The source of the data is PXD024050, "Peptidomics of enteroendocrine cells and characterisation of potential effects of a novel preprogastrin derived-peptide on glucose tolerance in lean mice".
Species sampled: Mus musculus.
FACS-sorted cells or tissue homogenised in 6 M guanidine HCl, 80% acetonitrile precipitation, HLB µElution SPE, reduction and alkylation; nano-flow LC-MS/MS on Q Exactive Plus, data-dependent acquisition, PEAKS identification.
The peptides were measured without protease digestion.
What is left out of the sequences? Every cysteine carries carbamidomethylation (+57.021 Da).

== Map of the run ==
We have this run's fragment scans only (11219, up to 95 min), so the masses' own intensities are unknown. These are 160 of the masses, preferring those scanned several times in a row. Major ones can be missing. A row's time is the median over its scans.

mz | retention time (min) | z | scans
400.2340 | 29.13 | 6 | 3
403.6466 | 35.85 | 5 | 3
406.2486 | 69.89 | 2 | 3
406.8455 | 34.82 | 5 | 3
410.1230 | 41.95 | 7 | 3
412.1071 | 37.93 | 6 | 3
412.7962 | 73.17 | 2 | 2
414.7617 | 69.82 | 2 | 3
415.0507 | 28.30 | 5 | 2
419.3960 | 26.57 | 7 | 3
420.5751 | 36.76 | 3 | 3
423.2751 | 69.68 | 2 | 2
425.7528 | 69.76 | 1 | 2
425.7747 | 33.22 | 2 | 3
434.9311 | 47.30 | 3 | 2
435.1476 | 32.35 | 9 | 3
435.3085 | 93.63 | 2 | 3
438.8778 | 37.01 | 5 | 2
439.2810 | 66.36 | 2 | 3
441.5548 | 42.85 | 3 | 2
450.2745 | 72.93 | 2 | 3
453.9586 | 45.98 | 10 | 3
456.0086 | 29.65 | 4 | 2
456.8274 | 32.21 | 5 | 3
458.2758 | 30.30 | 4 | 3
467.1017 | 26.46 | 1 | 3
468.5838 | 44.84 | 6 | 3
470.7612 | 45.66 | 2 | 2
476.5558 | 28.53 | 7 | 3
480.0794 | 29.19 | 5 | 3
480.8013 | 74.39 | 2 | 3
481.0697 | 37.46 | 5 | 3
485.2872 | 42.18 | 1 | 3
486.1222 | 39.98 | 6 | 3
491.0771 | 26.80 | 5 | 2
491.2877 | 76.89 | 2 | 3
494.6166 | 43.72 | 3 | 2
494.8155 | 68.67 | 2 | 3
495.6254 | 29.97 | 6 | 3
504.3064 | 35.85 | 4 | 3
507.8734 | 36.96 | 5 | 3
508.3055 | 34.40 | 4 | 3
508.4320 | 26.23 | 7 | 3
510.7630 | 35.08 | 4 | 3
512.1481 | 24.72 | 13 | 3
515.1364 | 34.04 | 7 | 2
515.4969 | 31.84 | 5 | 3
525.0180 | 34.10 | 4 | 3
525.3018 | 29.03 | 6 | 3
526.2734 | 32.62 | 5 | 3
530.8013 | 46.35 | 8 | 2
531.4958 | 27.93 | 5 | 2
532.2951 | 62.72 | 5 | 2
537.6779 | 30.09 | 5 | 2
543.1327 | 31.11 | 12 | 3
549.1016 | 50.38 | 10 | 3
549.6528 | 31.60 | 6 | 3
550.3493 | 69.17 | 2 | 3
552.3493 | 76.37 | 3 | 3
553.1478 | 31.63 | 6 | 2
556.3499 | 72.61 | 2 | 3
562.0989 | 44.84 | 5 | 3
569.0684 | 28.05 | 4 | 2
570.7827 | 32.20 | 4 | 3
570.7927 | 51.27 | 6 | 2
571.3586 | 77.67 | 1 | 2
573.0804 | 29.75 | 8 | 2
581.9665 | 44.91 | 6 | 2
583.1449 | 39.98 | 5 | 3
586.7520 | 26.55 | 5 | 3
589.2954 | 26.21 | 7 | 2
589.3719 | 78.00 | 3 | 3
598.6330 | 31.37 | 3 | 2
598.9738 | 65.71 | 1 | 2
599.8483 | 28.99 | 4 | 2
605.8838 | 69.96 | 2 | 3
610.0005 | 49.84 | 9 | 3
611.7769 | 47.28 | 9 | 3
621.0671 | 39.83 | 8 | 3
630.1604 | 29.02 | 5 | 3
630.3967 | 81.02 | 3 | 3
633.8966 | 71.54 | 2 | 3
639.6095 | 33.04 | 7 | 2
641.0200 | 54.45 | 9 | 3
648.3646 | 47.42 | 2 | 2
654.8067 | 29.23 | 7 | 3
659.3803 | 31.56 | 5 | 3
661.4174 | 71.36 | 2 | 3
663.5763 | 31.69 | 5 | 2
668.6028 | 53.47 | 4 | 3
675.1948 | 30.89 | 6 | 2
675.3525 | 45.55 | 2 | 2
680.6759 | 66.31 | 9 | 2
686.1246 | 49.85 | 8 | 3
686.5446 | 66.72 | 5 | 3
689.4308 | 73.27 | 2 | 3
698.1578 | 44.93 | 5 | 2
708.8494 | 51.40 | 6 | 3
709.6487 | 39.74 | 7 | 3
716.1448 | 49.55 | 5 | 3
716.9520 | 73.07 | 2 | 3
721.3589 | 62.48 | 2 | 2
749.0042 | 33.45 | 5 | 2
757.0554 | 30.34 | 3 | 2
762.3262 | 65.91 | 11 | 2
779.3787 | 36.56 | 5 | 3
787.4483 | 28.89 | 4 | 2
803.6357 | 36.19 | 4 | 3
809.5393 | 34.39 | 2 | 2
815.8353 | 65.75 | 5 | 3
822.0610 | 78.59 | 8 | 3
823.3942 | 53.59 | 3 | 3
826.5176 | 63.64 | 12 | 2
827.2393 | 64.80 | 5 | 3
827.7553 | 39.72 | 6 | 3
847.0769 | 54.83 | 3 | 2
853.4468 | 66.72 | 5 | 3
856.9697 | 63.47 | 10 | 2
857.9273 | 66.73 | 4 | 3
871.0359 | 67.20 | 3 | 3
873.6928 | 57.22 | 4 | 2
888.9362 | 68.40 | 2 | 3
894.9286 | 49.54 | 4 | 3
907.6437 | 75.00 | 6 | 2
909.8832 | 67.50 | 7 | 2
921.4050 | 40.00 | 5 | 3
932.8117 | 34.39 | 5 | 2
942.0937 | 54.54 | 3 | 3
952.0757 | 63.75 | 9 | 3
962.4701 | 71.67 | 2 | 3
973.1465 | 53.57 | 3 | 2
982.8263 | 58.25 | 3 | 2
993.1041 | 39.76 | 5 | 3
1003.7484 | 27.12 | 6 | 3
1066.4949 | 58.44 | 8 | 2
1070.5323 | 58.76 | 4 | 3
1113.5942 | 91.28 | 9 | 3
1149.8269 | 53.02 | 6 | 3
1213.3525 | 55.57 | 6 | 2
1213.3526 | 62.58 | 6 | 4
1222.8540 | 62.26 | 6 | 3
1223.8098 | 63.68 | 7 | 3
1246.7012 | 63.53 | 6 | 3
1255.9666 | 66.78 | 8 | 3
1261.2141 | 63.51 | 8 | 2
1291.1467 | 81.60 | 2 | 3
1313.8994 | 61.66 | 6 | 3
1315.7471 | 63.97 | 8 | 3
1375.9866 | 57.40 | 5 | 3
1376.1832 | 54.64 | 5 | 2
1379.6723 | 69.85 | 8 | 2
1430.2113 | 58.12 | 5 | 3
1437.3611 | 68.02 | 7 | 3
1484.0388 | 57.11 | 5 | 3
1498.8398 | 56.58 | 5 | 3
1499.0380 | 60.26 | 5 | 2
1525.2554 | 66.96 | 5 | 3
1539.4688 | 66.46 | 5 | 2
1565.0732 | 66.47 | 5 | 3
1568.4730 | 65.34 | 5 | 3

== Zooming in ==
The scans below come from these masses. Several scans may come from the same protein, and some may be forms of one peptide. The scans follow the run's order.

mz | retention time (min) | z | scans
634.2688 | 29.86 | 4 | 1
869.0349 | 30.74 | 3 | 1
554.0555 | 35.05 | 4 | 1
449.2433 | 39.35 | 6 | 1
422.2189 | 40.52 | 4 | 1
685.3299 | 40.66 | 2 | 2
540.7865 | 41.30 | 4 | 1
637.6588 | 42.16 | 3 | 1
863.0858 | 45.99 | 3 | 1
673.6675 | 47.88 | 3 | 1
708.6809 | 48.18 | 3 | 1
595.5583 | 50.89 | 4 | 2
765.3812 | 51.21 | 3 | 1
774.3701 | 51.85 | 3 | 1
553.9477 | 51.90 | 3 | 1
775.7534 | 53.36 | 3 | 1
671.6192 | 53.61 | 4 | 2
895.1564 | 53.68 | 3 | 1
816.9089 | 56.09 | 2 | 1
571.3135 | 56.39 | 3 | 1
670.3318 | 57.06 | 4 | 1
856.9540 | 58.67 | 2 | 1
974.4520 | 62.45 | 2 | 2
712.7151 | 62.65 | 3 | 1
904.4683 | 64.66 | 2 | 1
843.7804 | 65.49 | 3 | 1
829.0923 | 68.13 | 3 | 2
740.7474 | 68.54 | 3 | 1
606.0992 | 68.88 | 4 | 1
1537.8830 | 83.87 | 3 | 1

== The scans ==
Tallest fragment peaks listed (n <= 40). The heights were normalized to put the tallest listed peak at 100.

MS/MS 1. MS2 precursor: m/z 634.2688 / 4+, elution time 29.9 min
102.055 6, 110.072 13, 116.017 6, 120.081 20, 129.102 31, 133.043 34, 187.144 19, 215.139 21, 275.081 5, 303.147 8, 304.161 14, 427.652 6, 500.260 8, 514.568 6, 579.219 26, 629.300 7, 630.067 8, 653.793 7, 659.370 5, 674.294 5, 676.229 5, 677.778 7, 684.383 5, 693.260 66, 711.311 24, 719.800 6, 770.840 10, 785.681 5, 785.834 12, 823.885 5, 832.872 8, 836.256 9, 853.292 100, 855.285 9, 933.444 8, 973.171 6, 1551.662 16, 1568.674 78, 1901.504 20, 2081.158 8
Matched peaks: 304.161 -> y2 +RE | 579.219 -> y4 +CD | 693.260 -> y5 +N | 853.292 -> y6 +C | 215.139 -> b2 +IT | 653.793 -> b11²⁺ | 711.311 -> b12²⁺ +D | 1568.674 -> b13 +F | 676.229 -> y5-NH3 | 836.256 -> y6-NH3 | 1551.662 -> b13-NH3 | 832.872 -> b14-NH3²⁺ | 187.144 -> a2 | 275.081 -> int(CN) | 102.055 -> immonium E | 120.081 -> immonium F | 133.043 -> immonium C(cam)
Match: ITCSAKNNKCEDFICNCDRE, 0.90

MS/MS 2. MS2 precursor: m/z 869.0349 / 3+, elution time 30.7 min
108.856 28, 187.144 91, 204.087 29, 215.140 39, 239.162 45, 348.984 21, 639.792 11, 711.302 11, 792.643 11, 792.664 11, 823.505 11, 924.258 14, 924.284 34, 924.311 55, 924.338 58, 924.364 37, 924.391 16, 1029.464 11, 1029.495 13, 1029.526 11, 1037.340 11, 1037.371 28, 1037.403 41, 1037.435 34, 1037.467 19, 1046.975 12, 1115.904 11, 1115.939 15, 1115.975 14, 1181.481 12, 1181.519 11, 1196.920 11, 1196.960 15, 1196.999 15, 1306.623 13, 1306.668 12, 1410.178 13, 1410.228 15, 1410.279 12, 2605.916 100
Against scan 1, the neutral mass is about 71.04 Da heavier. The peaks in common include that scan's b2 and b12²⁺. Moved by the same mass: that scan's y6 to 924.338 (y7 here).
Matched peaks: 924.338 -> y7 | 1037.403 -> y8 +I | 1115.975 -> y18²⁺ | 215.140 -> b2 +IT | 711.302 -> b12²⁺ | 1115.939 -> b18²⁺ | 187.144 -> a2
Match: ITCSAKNNKCEDFICNCDREA, 0.90

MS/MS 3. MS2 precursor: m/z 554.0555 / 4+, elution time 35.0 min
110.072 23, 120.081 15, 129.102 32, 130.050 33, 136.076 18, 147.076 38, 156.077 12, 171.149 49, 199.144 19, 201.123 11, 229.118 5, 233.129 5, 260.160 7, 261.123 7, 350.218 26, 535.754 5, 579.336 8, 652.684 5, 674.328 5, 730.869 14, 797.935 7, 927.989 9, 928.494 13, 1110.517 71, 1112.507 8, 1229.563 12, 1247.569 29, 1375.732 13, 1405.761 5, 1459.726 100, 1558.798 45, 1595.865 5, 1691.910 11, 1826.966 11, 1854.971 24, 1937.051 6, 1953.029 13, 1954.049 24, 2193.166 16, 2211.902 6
Matched peaks: 147.076 -> y1 +Q | 260.160 -> y2 +I | 229.118 -> b2 +EV | 797.935 -> b14²⁺ | 1691.910 -> b15 +P | 1854.971 -> b16 +Y | 927.989 -> b16²⁺ | 1954.049 -> b17 +V | 130.050 -> y1-NH3 | 201.123 -> a2 | 1826.966 -> a16 | 110.072 -> immonium H | 136.076 -> immonium Y | 928.494 -> b16²⁺ iso1
Match: EVVKDKAGPHKEIYPYVIQ, 0.90

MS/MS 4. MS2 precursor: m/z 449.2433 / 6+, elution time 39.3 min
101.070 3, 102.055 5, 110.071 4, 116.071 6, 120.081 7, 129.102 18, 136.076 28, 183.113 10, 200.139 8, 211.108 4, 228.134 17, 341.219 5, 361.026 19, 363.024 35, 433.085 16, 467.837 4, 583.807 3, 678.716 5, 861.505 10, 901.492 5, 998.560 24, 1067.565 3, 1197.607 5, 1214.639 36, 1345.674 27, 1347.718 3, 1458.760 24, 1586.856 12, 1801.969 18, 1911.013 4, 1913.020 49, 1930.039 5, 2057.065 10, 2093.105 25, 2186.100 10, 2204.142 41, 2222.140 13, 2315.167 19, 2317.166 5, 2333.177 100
Matched peaks: 861.505 -> y7 | 998.560 -> y8 +H | 1214.639 -> y10 +SE | 1345.674 -> y11 +M | 1458.760 -> y12 +L | 1586.856 -> y13 +K | 1801.969 -> y15 +SK | 901.492 -> y15²⁺ | 1930.039 -> y16 +Q | 2093.105 -> y17 +Y | 2222.140 -> y18 +E | 228.134 -> b2 +LN | 341.219 -> b3 +L | 1197.607 -> y10-NH3 | 1913.020 -> y16-NH3 | 2204.142 -> y18-H2O | 2333.177 -> y19-NH3 | 211.108 -> b2-NH3 | 200.139 -> a2 | 101.070 -> immonium Q | 102.055 -> immonium E | 110.071 -> immonium H | 120.081 -> immonium F | 136.076 -> immonium Y
Match: LNLQEYQSKKLMSEHGVRVQRF, 0.99

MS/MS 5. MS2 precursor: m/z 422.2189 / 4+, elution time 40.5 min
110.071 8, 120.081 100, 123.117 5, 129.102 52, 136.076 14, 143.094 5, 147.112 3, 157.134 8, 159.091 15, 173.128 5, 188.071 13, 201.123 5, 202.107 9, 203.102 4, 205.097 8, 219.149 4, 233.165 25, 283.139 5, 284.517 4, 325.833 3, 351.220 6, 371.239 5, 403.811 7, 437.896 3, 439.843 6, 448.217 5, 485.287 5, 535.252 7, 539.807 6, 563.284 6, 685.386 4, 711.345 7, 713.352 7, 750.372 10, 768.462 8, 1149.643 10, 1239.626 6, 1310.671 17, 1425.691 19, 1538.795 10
Matched peaks: 205.097 -> y1 +W | 448.217 -> y3 +DK | 535.252 -> y4 +S | 750.372 -> y6 +SK | 563.284 -> y9²⁺ +FVE | 1310.671 -> y11 +GK | 1425.691 -> y12 +D | 713.352 -> y12²⁺ | 1538.795 -> y13 +I | 233.165 -> a2 | 120.081 -> immonium F | 159.091 -> immonium W
Match: FIDGKFVESKSDKW, 0.99

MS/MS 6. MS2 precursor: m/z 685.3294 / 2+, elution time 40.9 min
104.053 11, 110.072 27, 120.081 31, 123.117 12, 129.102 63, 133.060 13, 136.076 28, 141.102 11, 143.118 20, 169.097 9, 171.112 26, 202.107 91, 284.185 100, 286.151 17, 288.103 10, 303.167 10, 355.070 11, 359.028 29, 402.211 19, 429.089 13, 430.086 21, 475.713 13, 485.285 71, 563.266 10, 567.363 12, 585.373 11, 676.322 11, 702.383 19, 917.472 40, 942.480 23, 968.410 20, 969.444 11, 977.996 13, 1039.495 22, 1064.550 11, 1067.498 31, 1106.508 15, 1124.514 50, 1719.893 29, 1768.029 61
Matched peaks: 133.060 -> y2 +GG | 303.167 -> y4 +GL | 968.410 -> b10 | 1067.498 -> b11 +V | 1124.514 -> b12 +G | 475.713 -> b10-H2O²⁺ | 1106.508 -> b12-H2O | 1039.495 -> a11 | 676.322 -> parent-H2O²⁺ | 104.053 -> immonium M | 120.081 -> immonium F
Match: SSFRGSMGTGVGLGG, 0.85

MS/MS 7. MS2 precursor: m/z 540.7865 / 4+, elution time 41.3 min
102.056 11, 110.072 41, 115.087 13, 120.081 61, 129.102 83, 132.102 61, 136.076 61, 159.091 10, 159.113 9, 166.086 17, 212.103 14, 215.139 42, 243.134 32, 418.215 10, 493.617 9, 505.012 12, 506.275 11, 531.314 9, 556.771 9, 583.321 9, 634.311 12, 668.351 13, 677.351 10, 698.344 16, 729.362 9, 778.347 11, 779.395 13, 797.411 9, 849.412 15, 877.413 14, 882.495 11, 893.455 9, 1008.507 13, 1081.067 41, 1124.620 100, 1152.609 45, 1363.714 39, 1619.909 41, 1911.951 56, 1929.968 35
Matched peaks: 132.102 -> y1 +L | 583.321 -> y6 | 698.344 -> y7 +D | 797.411 -> y8 +V | 1008.507 -> y10 +PN | 243.134 -> b2 +LE | 1152.609 -> b10 | 1363.714 -> b12 +PN | 893.455 -> b16²⁺ | 1929.968 -> b18 +SG | 779.395 -> y8-H2O | 1911.951 -> b18-H2O | 215.139 -> a2 | 1124.620 -> a10 | 212.103 -> int(NP) | 102.056 -> immonium E | 110.072 -> immonium H | 159.091 -> immonium W
Match: LEQGKAKNPWPNVDAHSGVL, 0.90

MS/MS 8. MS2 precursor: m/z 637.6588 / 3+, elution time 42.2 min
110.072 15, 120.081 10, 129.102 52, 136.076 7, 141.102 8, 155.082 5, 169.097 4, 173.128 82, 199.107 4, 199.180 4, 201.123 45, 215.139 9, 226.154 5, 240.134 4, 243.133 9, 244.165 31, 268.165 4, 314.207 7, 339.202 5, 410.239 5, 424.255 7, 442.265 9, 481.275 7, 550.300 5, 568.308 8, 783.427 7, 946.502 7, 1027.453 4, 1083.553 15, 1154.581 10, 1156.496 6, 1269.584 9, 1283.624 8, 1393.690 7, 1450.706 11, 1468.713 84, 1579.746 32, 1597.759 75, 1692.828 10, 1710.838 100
Matched peaks: 244.165 -> y2 +PK | 442.265 -> y4 +PT | 783.427 -> y7 +NNL | 946.502 -> y8 +Y | 1083.553 -> y9 +H | 1154.581 -> y10 +A | 1283.624 -> y11 +E | 1468.713 -> y13 +GQ | 1597.759 -> y14 +E | 1710.838 -> y15 +L | 201.123 -> b2 +SL | 314.207 -> b3 +L | 129.102 -> y1-H2O | 226.154 -> y2-H2O | 424.255 -> y4-H2O | 1393.690 -> y12-H2O | 1450.706 -> y13-H2O | 1579.746 -> y14-H2O | 1692.828 -> y15-H2O | 173.128 -> a2 | 199.107 -> int(PT) | 215.139 -> int(LE-CO) | 243.133 -> int(LE) | 110.072 -> immonium H | 136.076 -> immonium Y
Match: SLLEGQEAHYNNLPTPK, 0.99

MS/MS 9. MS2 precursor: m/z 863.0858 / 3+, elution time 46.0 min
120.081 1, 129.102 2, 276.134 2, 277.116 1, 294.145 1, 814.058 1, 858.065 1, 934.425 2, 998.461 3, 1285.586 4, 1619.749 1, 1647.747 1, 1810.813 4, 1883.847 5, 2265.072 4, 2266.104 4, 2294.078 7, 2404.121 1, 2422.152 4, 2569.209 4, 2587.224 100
Matched peaks: 294.145 -> y2 +QF | 1285.586 -> b12 | 1647.747 -> b15 +TNF | 1810.813 -> b16 +Y | 934.425 -> b17²⁺ +G | 998.461 -> b18²⁺ +K | 2294.078 -> b21 +QGI | 2422.152 -> b22 +Q | 276.134 -> y2-H2O | 277.116 -> y2-NH3 | 2404.121 -> b22-H2O | 1619.749 -> a15 | 2266.104 -> a21 | 2587.224 -> parent | 120.081 -> immonium F
Match: SFTGSRSSFRGDTNFYGKQGIQF, 0.90

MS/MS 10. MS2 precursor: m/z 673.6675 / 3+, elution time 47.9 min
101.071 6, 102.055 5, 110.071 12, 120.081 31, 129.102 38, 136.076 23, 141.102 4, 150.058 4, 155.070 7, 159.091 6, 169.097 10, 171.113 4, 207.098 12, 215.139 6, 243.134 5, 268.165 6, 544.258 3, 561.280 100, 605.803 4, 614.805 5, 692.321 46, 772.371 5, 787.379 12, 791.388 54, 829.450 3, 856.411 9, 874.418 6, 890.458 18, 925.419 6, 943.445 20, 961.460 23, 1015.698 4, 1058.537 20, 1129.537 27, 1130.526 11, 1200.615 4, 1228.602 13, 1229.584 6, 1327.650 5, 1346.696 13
Matched peaks: 561.280 -> y5 | 692.321 -> y6 +M | 791.388 -> y7 +V | 890.458 -> y8 +V | 1058.537 -> y10 +PA | 787.379 -> b7 | 874.418 -> b8 +S | 1129.537 -> b11 +SPA | 1228.602 -> b12 +V | 614.805 -> b12²⁺ | 544.258 -> y5-NH3 | 856.411 -> b8-H2O | 605.803 -> b12-H2O²⁺ | 1200.615 -> a12 | 141.102 -> int(PA-CO) | 169.097 -> int(PA) | 171.113 -> int(AV) | 215.139 -> int(TL) | 268.165 -> int(PAV) | 102.055 -> immonium E
Match: KEEDATLSSPAVVMPTMGR, 0.90

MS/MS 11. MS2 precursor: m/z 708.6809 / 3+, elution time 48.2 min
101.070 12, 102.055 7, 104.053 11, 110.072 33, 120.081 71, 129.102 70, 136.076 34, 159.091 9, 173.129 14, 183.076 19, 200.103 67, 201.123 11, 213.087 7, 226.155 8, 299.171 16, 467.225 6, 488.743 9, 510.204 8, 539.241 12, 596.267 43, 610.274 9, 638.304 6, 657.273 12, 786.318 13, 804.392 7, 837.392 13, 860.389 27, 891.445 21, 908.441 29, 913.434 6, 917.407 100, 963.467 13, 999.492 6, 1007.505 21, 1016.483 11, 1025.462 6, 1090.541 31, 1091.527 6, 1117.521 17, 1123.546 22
Matched peaks: 860.389 -> y8 | 917.407 -> y9 +G | 1016.483 -> y10 +V | 1117.521 -> y11 +T | 913.434 -> y18²⁺ | 200.103 -> b2 +AQ | 299.171 -> b3 +V | 908.441 -> b9 | 1007.505 -> b10 +V | 183.076 -> b2-NH3 | 1090.541 -> b11-H2O | 1091.527 -> b11-NH3 | 173.129 -> int(VT-CO) | 201.123 -> int(VT) | 101.070 -> immonium Q | 102.055 -> immonium E | 104.053 -> immonium M | 110.072 -> immonium H | 120.081 -> immonium F
Match: AQVMGNHVAVTVGGSNGHFEL, 0.90

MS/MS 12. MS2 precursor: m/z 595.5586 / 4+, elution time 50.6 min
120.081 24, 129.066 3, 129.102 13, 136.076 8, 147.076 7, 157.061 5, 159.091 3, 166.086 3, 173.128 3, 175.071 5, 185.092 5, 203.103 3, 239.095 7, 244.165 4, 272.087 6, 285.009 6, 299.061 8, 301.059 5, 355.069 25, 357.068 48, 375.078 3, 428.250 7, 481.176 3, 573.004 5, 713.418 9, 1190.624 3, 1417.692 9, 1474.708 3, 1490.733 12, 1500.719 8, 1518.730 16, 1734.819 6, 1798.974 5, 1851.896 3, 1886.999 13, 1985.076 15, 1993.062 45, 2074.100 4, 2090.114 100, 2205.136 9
Matched peaks: 1993.062 -> y17 | 2090.114 -> y18 +P | 2205.136 -> y19 +D | 175.071 -> b2 +SS | 157.061 -> b2-H2O | 272.087 -> b3-H2O | 147.076 -> a2 | 129.066 -> int(GA) | 120.081 -> immonium F | 159.091 -> immonium W
Match: SSDPPFEVRGANQWIKFKSVS, 0.60

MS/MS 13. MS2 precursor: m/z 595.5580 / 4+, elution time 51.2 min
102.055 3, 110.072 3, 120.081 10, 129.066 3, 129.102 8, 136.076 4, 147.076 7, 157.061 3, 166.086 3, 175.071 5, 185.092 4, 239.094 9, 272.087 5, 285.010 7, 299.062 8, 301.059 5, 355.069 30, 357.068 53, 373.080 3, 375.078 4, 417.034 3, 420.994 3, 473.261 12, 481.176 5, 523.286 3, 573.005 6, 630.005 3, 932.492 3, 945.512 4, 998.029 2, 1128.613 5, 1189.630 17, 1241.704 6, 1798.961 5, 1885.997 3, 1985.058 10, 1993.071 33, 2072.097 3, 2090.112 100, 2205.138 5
Matched peaks: 1993.071 -> y17 | 2090.112 -> y18 +P | 523.286 -> y18⁴⁺ | 2205.138 -> y19 +D | 175.071 -> b2 +SS | 2072.097 -> y18-H2O | 157.061 -> b2-H2O | 272.087 -> b3-H2O | 147.076 -> a2 | 129.066 -> int(GA) | 102.055 -> immonium E | 120.081 -> immonium F
Match: SSDPPFEVRGANQWIKFKSVS, 0.60

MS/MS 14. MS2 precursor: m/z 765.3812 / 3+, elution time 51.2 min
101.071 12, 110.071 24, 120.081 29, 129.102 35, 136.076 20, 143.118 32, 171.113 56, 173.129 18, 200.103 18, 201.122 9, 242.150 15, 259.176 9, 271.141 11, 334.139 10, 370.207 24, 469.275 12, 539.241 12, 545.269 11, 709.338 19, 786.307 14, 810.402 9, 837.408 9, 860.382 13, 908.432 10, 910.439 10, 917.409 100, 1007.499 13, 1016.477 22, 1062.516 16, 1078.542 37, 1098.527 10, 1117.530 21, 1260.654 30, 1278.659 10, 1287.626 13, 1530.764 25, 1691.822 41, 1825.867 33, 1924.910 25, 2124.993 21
Relative to scan 11, this peptide measures about 170.10 Da heavier. The peaks in common include scan 11's y8, y9, y10 and y11. Shifted by that mass: scan 11's b2 to 370.207 (b4 here), b3 to 469.275 (b5 here), b9 to 1078.542 (b11 here).
Matched peaks: 545.269 -> y4 | 860.382 -> y8 | 917.409 -> y9 +G | 1016.477 -> y10 +V | 1117.530 -> y11 +T | 1287.626 -> y13 +AV | 1825.867 -> y18 | 1924.910 -> y19 +V | 1062.516 -> y21²⁺ +AQ | 171.113 -> b2 +VA | 242.150 -> b3 +A | 370.207 -> b4 +Q | 469.275 -> b5 +V | 908.432 -> b9 | 1007.499 -> b10 +V | 1078.542 -> b11 +A | 1278.659 -> b13 +VT | 810.402 -> y16-H2O²⁺ | 1260.654 -> b13-H2O | 143.118 -> a2 | 173.129 -> int(VT-CO) | 200.103 -> int(AQ) | 201.122 -> int(VT) | 271.141 -> int(AAQ) | 101.071 -> immonium Q | 110.071 -> immonium H | 120.081 -> immonium F
Match: VAAQVMGNHVAVTVGGSNGHFEL, 0.99

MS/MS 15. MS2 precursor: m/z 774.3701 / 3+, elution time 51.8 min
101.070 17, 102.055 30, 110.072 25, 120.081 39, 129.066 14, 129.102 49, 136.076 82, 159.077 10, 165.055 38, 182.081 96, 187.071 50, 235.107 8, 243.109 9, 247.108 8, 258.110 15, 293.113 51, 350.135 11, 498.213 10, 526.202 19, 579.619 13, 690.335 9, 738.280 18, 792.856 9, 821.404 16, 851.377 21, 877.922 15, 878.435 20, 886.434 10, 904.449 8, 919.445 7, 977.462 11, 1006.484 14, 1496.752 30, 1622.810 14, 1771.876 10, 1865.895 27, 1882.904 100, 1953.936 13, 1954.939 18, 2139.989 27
Matched peaks: 182.081 -> y1 +Y | 526.202 -> b4 | 738.280 -> b6 +PD | 851.377 -> b7 +I | 1496.752 -> b13 | 877.922 -> b16²⁺ +GSN | 1882.904 -> b17 +Q | 1953.936 -> b18 +A | 977.462 -> b18²⁺ | 2139.989 -> b20 +GE | 293.113 -> y2-H2O | 350.135 -> y3-H2O | 690.335 -> b12-H2O²⁺ | 1622.810 -> b15-H2O | 1865.895 -> b17-NH3 | 498.213 -> a4 | 129.066 -> int(AG) | 159.077 -> int(GE-CO) | 187.071 -> int(GE) | 235.107 -> int(SF) | 101.070 -> immonium Q | 102.055 -> immonium E | 110.072 -> immonium H | 120.081 -> immonium F | 136.076 -> immonium Y | 1954.939 -> b18 iso1
Match: ICDHPDIKAISFVGSNQAGEY, 0.90

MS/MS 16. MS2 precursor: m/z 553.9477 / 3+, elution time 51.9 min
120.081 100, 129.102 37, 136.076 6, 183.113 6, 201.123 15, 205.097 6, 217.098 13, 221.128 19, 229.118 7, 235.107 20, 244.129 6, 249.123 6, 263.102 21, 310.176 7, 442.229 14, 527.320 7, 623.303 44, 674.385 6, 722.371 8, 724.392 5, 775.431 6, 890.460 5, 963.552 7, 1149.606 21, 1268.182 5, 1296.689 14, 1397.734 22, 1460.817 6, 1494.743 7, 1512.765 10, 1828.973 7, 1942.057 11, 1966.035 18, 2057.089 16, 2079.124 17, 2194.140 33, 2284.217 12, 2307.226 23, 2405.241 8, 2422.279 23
Matched peaks: 310.176 -> y2 +KY | 623.303 -> y5 +PTD | 722.371 -> y6 +V | 963.552 -> y8 +LK | 1149.606 -> y10 +GE | 1296.689 -> y11 +F | 1397.734 -> y12 +T | 1512.765 -> y13 +D | 263.102 -> b2 +FD | 1494.743 -> y13-H2O | 235.107 -> a2 | 205.097 -> int(FG) | 221.128 -> int(TF-CO) | 244.129 -> int(DK) | 249.123 -> int(TF) | 442.229 -> int(PTDK) | 120.081 -> immonium F | 136.076 -> immonium Y
Match: FDTFGELKVPTDKY, 0.99

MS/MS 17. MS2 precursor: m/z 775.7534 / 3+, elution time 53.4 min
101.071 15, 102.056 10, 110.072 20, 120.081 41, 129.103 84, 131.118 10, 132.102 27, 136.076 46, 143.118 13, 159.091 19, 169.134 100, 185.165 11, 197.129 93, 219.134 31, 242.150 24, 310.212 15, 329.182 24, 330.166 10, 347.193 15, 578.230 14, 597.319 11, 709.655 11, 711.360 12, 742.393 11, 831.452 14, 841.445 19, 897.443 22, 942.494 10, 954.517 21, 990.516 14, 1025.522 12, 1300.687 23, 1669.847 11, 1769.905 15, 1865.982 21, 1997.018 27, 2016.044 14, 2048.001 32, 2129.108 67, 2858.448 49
Matched peaks: 132.102 -> y1 +L | 219.134 -> y2 +S | 347.193 -> y3 +Q | 1300.687 -> y12 | 2016.044 -> y18 | 2129.108 -> y19 +I | 197.129 -> b2 +PV | 310.212 -> b3 +I | 597.319 -> b6 +SAE | 711.360 -> b7 +N | 897.443 -> b8 +W | 1025.522 -> b9 +K | 1865.982 -> b17 | 329.182 -> y3-H2O | 330.166 -> y3-NH3 | 169.134 -> a2 | 242.150 -> int(IQ) | 101.071 -> immonium Q | 102.056 -> immonium E | 159.091 -> immonium W
Match: PVISAENWKPATKTDQVIQSL, 0.99

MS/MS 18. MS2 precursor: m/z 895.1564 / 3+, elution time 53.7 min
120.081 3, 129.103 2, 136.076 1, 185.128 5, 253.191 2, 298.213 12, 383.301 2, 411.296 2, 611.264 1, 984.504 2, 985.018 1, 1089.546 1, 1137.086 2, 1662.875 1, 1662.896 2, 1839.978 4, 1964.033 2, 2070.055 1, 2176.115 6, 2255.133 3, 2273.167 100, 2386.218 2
Matched peaks: 1662.896 -> y14 | 1964.033 -> y17 +ATE | 2176.115 -> y19 +PD | 2273.167 -> y20 +P | 1137.086 -> y20²⁺ | 185.128 -> b2 +LA | 298.213 -> b3 +L | 411.296 -> b4 +L | 383.301 -> a4 | 611.264 -> int(PPDATE)
Match: LALLPPDATEPHGQLVRDKVVQTW, 0.90

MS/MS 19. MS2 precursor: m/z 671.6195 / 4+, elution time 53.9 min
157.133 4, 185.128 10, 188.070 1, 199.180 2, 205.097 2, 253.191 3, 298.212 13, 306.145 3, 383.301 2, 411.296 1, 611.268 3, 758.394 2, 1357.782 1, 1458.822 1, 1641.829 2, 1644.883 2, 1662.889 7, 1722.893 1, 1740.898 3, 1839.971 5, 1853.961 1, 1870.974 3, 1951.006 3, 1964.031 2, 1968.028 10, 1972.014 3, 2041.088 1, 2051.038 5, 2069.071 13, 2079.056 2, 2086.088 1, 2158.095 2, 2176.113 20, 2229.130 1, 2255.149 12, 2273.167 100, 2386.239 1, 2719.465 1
The same neutral mass as scan 18, in a different charge state and at about the same time. Shared peaks include scan 18's b2, b3, b4, y17, y19 and y20.
Matched peaks: 205.097 -> y1 +W | 306.145 -> y2 +T | 1964.031 -> y17 | 2079.056 -> y18 +D | 2176.113 -> y19 +P | 2273.167 -> y20 +P | 758.394 -> y20³⁺ | 2386.239 -> y21 +L | 185.128 -> b2 +LA | 298.212 -> b3 +L | 411.296 -> b4 +L | 1644.883 -> y14-H2O | 2158.095 -> y19-H2O | 2255.149 -> y20-H2O | 157.133 -> a2 | 383.301 -> a4 | 611.268 -> int(PPDATE)
Match: LALLPPDATEPHGQLVRDKVVQTW, 0.90

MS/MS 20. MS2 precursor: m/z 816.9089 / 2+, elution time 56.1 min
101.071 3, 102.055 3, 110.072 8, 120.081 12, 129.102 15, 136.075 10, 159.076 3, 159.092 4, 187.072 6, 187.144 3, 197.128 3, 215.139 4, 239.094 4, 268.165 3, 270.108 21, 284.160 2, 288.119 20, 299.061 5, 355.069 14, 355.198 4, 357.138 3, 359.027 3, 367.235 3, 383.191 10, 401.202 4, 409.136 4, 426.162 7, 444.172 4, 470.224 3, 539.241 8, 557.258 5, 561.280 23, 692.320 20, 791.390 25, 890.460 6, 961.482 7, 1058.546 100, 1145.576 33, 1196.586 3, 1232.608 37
Against scan 10, this peptide measures about 386.18 Da lighter. Shared peaks include that scan's y5, y6, y7, y8 and y10. Shifted by that mass: scan 10's b7 to 401.202 (b4 here).
Matched peaks: 561.280 -> y5 | 692.320 -> y6 +M | 791.390 -> y7 +V | 890.460 -> y8 +V | 1058.546 -> y10 +PA | 1145.576 -> y11 +S | 1232.608 -> y12 +S | 187.072 -> b2 +DA | 288.119 -> b3 +T | 401.202 -> b4 +L | 270.108 -> b3-H2O | 383.191 -> b4-H2O | 470.224 -> b5-H2O | 557.258 -> b6-H2O | 159.076 -> a2 | 187.144 -> int(TL-CO) | 197.128 -> int(TL-H2O) | 215.139 -> int(TL) | 268.165 -> int(PAV) | 355.198 -> int(SPAV) | 367.235 -> int(PAVV)
Match: DATLSSPAVVMPTMGR, 0.99

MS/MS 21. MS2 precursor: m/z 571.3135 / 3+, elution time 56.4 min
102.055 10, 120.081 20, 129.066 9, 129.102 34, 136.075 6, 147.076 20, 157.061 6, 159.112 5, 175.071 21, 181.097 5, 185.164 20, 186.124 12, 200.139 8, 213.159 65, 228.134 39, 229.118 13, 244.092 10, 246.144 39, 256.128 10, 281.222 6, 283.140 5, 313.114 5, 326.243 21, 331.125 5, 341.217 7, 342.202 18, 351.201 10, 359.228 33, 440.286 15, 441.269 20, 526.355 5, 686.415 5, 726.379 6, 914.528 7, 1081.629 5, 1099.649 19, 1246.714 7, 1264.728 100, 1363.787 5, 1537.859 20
Matched peaks: 351.201 -> y3 +GKF | 726.379 -> y6 +FID | 1264.728 -> y11 | 1363.787 -> y12 +V | 1537.859 -> y14 +SS | 175.071 -> b2 +SS | 1246.714 -> b12 | 157.061 -> b2-H2O | 244.092 -> b3-H2O | 331.125 -> b4-H2O | 147.076 -> a2 | 120.081 -> immonium F
Match: SSSSVPTVKLFIDGKF, 0.90

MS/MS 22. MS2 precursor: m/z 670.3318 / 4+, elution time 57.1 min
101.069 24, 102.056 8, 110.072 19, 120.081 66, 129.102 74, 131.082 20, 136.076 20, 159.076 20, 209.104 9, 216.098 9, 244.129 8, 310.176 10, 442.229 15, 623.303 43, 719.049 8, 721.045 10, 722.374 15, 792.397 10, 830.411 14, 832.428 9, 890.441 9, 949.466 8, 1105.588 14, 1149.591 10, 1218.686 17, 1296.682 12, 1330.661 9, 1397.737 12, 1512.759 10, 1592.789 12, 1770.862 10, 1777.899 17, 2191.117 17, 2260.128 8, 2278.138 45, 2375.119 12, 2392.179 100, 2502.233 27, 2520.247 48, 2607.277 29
Against scan 16, this peptide measures about 1018.48 Da heavier. Recurring here: that scan's y2, y5, y6, y11, y12 and y13.
Matched peaks: 310.176 -> y2 +KY | 623.303 -> y5 +PTD | 722.374 -> y6 +V | 1296.682 -> y11 | 1397.737 -> y12 +T | 1512.759 -> y13 +D | 830.411 -> y14²⁺ +F | 2191.117 -> y18 | 2278.138 -> y19 +S | 2392.179 -> y20 +N | 2520.247 -> y21 +Q | 2607.277 -> y22 +S | 159.076 -> b2 +AS | 890.441 -> b8 | 1770.862 -> y15-H2O | 2260.128 -> y19-H2O | 2502.233 -> y21-H2O | 131.082 -> a2 | 216.098 -> int(SQ) | 244.129 -> int(DK) | 442.229 -> int(PTDK) | 102.056 -> immonium E | 120.081 -> immonium F | 136.076 -> immonium Y
Match: ASQNSFRVEFDTFGELKVPTDKY, 0.99

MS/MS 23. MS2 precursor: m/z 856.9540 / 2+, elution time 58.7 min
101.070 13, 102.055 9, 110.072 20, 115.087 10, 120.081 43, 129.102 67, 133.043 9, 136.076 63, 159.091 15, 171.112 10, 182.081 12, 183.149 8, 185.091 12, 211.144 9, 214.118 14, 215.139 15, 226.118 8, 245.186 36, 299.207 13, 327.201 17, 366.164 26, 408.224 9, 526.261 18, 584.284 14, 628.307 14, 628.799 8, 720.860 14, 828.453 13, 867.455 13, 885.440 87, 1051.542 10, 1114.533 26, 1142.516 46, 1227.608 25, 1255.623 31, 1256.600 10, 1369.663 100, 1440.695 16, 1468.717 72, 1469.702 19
Matched peaks: 245.186 -> y2 +IL | 215.139 -> b2 +LT | 885.440 -> b8 | 1142.516 -> b10 +PC | 628.307 -> b11²⁺ +I | 1369.663 -> b13 +GG | 1468.717 -> b14 +V | 1114.533 -> a10 | 171.112 -> int(IG) | 214.118 -> int(VN) | 327.201 -> int(IGGV) | 584.284 -> int(PCIGGV) | 133.043 -> immonium C(cam)
Match: LTADDRVNPCIGGVIL, 0.90

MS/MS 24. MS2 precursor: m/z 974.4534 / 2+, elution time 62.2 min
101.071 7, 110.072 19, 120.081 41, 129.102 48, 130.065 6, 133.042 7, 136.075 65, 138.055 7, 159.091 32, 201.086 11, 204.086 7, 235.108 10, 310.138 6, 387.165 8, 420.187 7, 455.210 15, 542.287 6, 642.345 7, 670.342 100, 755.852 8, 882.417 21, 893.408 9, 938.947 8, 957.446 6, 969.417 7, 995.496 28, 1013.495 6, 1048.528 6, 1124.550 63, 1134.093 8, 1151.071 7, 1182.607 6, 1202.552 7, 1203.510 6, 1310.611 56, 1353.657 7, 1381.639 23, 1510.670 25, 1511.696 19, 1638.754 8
Matched peaks: 310.138 -> y3 +FSG | 938.947 -> y15²⁺ | 542.287 -> b4 | 670.342 -> b5 +Q | 882.417 -> b7 +PD | 995.496 -> b8 +I | 1124.550 -> b9 +E | 1310.611 -> b10 +W | 1381.639 -> b11 +A | 1510.670 -> b12 +E | 755.852 -> b12²⁺ | 1638.754 -> b13 +Q | 893.408 -> b14²⁺ +F | 420.187 -> y4-H2O | 642.345 -> a5 | 1353.657 -> a11 | 201.086 -> int(AE) | 235.108 -> int(FS) | 387.165 -> int(EWA) | 455.210 -> int(PDIE) | 101.071 -> immonium Q | 120.081 -> immonium F | 159.091 -> immonium W
Match: ARQWQPDIEWAEQFSG, 0.99

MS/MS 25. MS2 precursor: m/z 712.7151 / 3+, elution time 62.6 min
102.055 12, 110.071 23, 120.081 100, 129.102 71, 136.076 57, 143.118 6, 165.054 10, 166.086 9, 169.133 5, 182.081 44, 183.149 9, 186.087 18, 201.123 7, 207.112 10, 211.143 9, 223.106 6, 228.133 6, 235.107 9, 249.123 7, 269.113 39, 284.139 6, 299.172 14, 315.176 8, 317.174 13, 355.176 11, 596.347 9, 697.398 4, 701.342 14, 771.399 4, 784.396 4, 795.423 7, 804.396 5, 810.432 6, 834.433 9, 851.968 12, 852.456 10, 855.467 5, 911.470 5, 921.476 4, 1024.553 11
Matched peaks: 182.081 -> y1 +Y | 269.113 -> y2 +S | 186.087 -> b2 +NA | 299.172 -> b3 +I | 701.342 -> b6 +NKC | 911.470 -> b8 +PL | 1024.553 -> b9 +L | 851.968 -> b15-H2O²⁺ | 852.456 -> b15-NH3²⁺ | 183.149 -> int(PL-CO) | 207.112 -> int(FS-CO) | 211.143 -> int(PL) | 228.133 -> int(IN) | 235.107 -> int(FS) | 249.123 -> int(TF) | 284.139 -> int(PW) | 355.176 -> int(PWA) | 120.081 -> immonium F | 136.076 -> immonium Y
Match: NAINKCPLLKPWALTFSY, 0.90

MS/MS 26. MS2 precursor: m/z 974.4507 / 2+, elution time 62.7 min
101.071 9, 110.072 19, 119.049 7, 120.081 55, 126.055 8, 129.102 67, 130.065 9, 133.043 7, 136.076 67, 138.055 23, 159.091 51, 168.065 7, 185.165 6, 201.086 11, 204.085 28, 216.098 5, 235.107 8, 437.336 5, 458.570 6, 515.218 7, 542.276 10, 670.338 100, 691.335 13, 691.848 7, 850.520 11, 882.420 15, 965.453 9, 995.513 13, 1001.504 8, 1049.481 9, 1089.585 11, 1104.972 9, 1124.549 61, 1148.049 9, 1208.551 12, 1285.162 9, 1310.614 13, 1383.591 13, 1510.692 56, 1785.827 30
The same precursor as scan 24. Shared peaks include that scan's b4, b5, b7, b8, b9, b10 and b12.
Matched peaks: 542.276 -> b4 | 670.338 -> b5 +Q | 882.420 -> b7 +PD | 995.513 -> b8 +I | 1124.549 -> b9 +E | 1310.614 -> b10 +W | 691.335 -> b11²⁺ +A | 1510.692 -> b12 +E | 1785.827 -> b14 +QF | 965.453 -> parent-H2O²⁺ | 201.086 -> int(AE) | 235.107 -> int(FS) | 101.071 -> immonium Q | 120.081 -> immonium F | 159.091 -> immonium W
Match: ARQWQPDIEWAEQFSG, 0.99

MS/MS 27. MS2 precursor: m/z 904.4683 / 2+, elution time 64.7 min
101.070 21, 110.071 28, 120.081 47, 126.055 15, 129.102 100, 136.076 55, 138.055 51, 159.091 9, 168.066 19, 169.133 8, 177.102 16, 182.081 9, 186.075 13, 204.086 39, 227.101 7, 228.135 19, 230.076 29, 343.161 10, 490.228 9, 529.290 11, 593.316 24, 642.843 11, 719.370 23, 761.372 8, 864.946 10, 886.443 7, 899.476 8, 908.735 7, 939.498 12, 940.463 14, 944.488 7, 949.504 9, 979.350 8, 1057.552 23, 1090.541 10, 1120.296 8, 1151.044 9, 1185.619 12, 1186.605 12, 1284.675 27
Matched peaks: 182.081 -> y1 +Y | 490.228 -> b5 | 719.370 -> b7 +KT | 944.488 -> b10 +PAG | 1057.552 -> b11 +L | 529.290 -> b11²⁺ | 1185.619 -> b12 +Q | 593.316 -> b12²⁺ | 1284.675 -> b13 +V | 642.843 -> b13²⁺ | 177.102 -> a2 | 343.161 -> int(LND) | 101.070 -> immonium Q | 120.081 -> immonium F | 136.076 -> immonium Y
Match: GFGDLKTPAGLQVLNDY, 0.90

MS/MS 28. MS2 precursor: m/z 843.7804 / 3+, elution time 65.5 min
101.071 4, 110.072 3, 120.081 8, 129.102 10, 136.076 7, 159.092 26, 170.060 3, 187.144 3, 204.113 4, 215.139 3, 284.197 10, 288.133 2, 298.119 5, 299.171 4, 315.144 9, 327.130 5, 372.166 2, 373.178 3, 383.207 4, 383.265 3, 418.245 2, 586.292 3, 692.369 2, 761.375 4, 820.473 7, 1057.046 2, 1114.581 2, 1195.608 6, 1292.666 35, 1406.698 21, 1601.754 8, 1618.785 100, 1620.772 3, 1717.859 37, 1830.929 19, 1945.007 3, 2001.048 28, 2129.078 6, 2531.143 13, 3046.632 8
Matched peaks: 692.369 -> y6 | 820.473 -> y7 +K | 1195.608 -> y10 +PYD | 1292.666 -> y11 +P | 1406.698 -> y12 +N | 761.375 -> y13²⁺ +D | 1618.785 -> y14 +P | 1717.859 -> y15 +V | 1830.929 -> y16 +I | 2001.048 -> y18 +GL | 2129.078 -> y19 +Q | 215.139 -> b2 +LT | 586.292 -> b5 +WQG | 1057.046 -> b19²⁺ | 1601.754 -> y14-NH3 | 383.207 -> b3-H2O | 187.144 -> a2 | 284.197 -> int(GLI) | 288.133 -> int(TW) | 299.171 -> int(QGL) | 315.144 -> int(WQ) | 327.130 -> int(PDN) | 372.166 -> int(WQG) | 383.265 -> int(GLIV) | 101.071 -> immonium Q | 120.081 -> immonium F | 136.076 -> immonium Y | 159.092 -> immonium W
Match: LTWQGLIVPDNPPYDKGAFRIE, 0.99

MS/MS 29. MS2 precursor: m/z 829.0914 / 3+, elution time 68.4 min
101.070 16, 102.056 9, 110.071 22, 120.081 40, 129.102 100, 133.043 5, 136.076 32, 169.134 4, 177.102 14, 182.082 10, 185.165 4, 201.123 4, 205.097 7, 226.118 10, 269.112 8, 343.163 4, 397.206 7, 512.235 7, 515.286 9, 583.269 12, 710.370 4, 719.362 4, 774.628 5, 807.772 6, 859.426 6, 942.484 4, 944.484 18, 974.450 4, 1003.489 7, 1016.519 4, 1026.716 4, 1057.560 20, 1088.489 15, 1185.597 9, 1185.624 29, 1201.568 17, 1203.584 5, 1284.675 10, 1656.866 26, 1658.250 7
Relative to scan 27, the neutral mass is about 677.33 Da heavier. The peaks in common include that scan's b7, b10, b11, b12, b13 and y1.
Matched peaks: 182.082 -> y1 +Y | 269.112 -> y2 +S | 397.206 -> y3 +K | 512.235 -> y4 +D | 583.269 -> y5 +A | 859.426 -> y7 +YL | 974.450 -> y8 +D | 1088.489 -> y9 +N | 1201.568 -> y10 +L | 205.097 -> b2 +GF | 719.362 -> b7 | 944.484 -> b10 +PAG | 1057.560 -> b11 +L | 1185.624 -> b12 +Q | 1284.675 -> b13 +V | 177.102 -> a2 | 226.118 -> int(PAG) | 343.163 -> int(LND) | 101.070 -> immonium Q | 120.081 -> immonium F | 136.076 -> immonium Y
Match: GFGDLKTPAGLQVLNDYLADKSY, 0.99

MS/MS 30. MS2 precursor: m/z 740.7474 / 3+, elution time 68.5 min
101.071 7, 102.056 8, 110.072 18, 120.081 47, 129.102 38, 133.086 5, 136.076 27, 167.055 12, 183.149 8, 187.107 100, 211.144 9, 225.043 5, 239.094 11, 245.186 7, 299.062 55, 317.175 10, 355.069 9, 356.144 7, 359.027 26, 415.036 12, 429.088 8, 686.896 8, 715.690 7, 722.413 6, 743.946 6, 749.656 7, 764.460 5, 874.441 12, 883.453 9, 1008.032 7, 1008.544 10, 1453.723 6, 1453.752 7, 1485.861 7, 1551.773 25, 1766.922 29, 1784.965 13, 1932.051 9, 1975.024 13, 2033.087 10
Matched peaks: 245.186 -> y2 +IL | 1551.773 -> b14 | 883.453 -> b16²⁺ +LT | 2033.087 -> y18-NH3 | 874.441 -> b16-H2O²⁺ | 101.071 -> immonium Q | 102.056 -> immonium E | 110.072 -> immonium H | 136.076 -> immonium Y
Match: VAQHDAYKGLLPEELTPLIL, 0.60

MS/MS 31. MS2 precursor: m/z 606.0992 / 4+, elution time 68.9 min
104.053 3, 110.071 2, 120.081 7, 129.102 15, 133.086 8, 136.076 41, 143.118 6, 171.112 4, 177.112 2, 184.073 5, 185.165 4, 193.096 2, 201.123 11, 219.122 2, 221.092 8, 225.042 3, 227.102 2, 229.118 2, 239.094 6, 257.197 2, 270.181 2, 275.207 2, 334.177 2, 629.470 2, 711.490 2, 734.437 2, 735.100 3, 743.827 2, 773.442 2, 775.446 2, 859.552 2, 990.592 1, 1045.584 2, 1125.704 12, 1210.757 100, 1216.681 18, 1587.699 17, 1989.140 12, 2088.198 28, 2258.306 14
Matched peaks: 275.207 -> y2 +KK | 629.470 -> y5 +ILK | 859.552 -> y7 +TE | 990.592 -> y8 +M | 1216.681 -> y10 +PE | 1989.140 -> y17 | 2088.198 -> y18 +V | 734.437 -> y19³⁺ +I | 2258.306 -> y20 +G | 221.092 -> b2 +YG | 334.177 -> b3 +I | 129.102 -> y1-H2O | 257.197 -> y2-H2O | 193.096 -> a2 | 270.181 -> int(GIV) | 104.053 -> immonium M | 120.081 -> immonium F | 136.076 -> immonium Y
Match: YGIVADLFKVVPEMTEILKKK, 0.90

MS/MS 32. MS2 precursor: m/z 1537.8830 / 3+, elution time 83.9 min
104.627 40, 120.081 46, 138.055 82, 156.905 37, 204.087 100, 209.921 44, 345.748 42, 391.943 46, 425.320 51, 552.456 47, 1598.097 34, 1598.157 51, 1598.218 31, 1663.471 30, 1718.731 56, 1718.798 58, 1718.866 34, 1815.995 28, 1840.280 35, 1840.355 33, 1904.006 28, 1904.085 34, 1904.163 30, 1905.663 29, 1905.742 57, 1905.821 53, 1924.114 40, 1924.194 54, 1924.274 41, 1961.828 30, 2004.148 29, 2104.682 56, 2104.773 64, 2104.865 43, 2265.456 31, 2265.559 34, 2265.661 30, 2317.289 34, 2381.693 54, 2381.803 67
Matched peaks: nothing assigned
Match: no reliable match

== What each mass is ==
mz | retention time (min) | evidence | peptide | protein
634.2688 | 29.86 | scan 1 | ITCSAKNNKCEDFICNCDRE | Pla2g1b
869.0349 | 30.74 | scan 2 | ITCSAKNNKCEDFICNCDREA | Pla2g1b
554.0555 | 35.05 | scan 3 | EVVKDKAGPHKEIYPYVIQ | Cox5a
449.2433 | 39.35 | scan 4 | LNLQEYQSKKLMSEHGVRVQRF | Suclg2
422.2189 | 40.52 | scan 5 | FIDGKFVESKSDKW | Aldh6a1
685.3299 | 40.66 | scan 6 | SSFRGSMGTGVGLGG | -
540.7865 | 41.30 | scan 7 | LEQGKAKNPWPNVDAHSGVL | Cs
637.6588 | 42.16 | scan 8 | SLLEGQEAHYNNLPTPK | Krt19 (or a close relative)
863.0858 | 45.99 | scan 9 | SFTGSRSSFRGDTNFYGKQGIQF | Aldh6a1
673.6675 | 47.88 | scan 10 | KEEDATLSSPAVVMPTMGR | Aldh6a1
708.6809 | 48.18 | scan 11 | AQVMGNHVAVTVGGSNGHFEL | Fh
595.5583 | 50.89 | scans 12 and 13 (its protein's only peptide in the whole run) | SSDPPFEVRGANQWIKFKSVS (uncertain) | Pdha1, if the peptide is right (rests on one peptide)
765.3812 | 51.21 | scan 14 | VAAQVMGNHVAVTVGGSNGHFEL | Fh
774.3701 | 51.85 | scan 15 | ICDHPDIKAISFVGSNQAGEY | Aldh6a1
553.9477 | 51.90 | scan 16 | FDTFGELKVPTDKY | Fh
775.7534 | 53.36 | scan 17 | PVISAENWKPATKTDQVIQSL | Ube2l3
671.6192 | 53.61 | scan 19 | LALLPPDATEPHGQLVRDKVVQTW | Cbr3
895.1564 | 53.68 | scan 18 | LALLPPDATEPHGQLVRDKVVQTW | Cbr3
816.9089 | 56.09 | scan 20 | DATLSSPAVVMPTMGR | Aldh6a1
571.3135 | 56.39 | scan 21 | SSSSVPTVKLFIDGKF | Aldh6a1
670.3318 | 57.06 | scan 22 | ASQNSFRVEFDTFGELKVPTDKY | Fh
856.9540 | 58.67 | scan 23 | LTADDRVNPCIGGVIL | Aldoa
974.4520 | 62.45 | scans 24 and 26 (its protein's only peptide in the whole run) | ARQWQPDIEWAEQFSG | Ndufs2 (rests on one peptide)
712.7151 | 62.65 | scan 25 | NAINKCPLLKPWALTFSY | Aldoa
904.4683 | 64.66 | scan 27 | GFGDLKTPAGLQVLNDY | Eef1b
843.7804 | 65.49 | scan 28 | LTWQGLIVPDNPPYDKGAFRIE | Ube2l3
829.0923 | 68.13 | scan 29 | GFGDLKTPAGLQVLNDYLADKSY | Eef1b
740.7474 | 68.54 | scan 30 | VAQHDAYKGLLPEELTPLIL (uncertain) | Etfa, if the peptide is right
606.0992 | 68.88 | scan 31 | YGIVADLFKVVPEMTEILKKK | Etfa
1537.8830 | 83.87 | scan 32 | not assigned | -

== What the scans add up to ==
- Scans 1 and 2: 2 peptides of Phospholipase A2 (Pla2g1b, Q9Z0Y2). These scans cover residues 104-124 of its 146 residues.
- Scans 5, 9, 10, 15, 20 and 21: 6 peptides of Methylmalonate-semialdehyde/malonate-semialdehyde dehydrogenase [acylating], mitochondrial (Aldh6a1, Q9EQ20). These scans cover residues 33-56, 248-268, 483-505 and 517-535 of its 535 residues.
- Scans 11, 14, 16 and 22: 4 peptides of Fumarate hydratase, mitochondrial (Fh, P97807). These scans cover residues 42-64 and 380-402 of its 507 residues.
- Scans 17 and 28: 2 peptides of Ubiquitin-conjugating enzyme E2 L3 (Ube2l3, P68037). These scans cover residues 33-54 and 88-108 of its 154 residues.
- Scans 23 and 25: 2 peptides of Fructose-bisphosphate aldolase A (Aldoa, P05064). These scans cover residues 64-79 and 285-302 of its 364 residues.
- Scans 27 and 29: 2 peptides of Elongation factor 1-beta (Eef1b, O70251). These scans cover residues 2-24 of its 225 residues.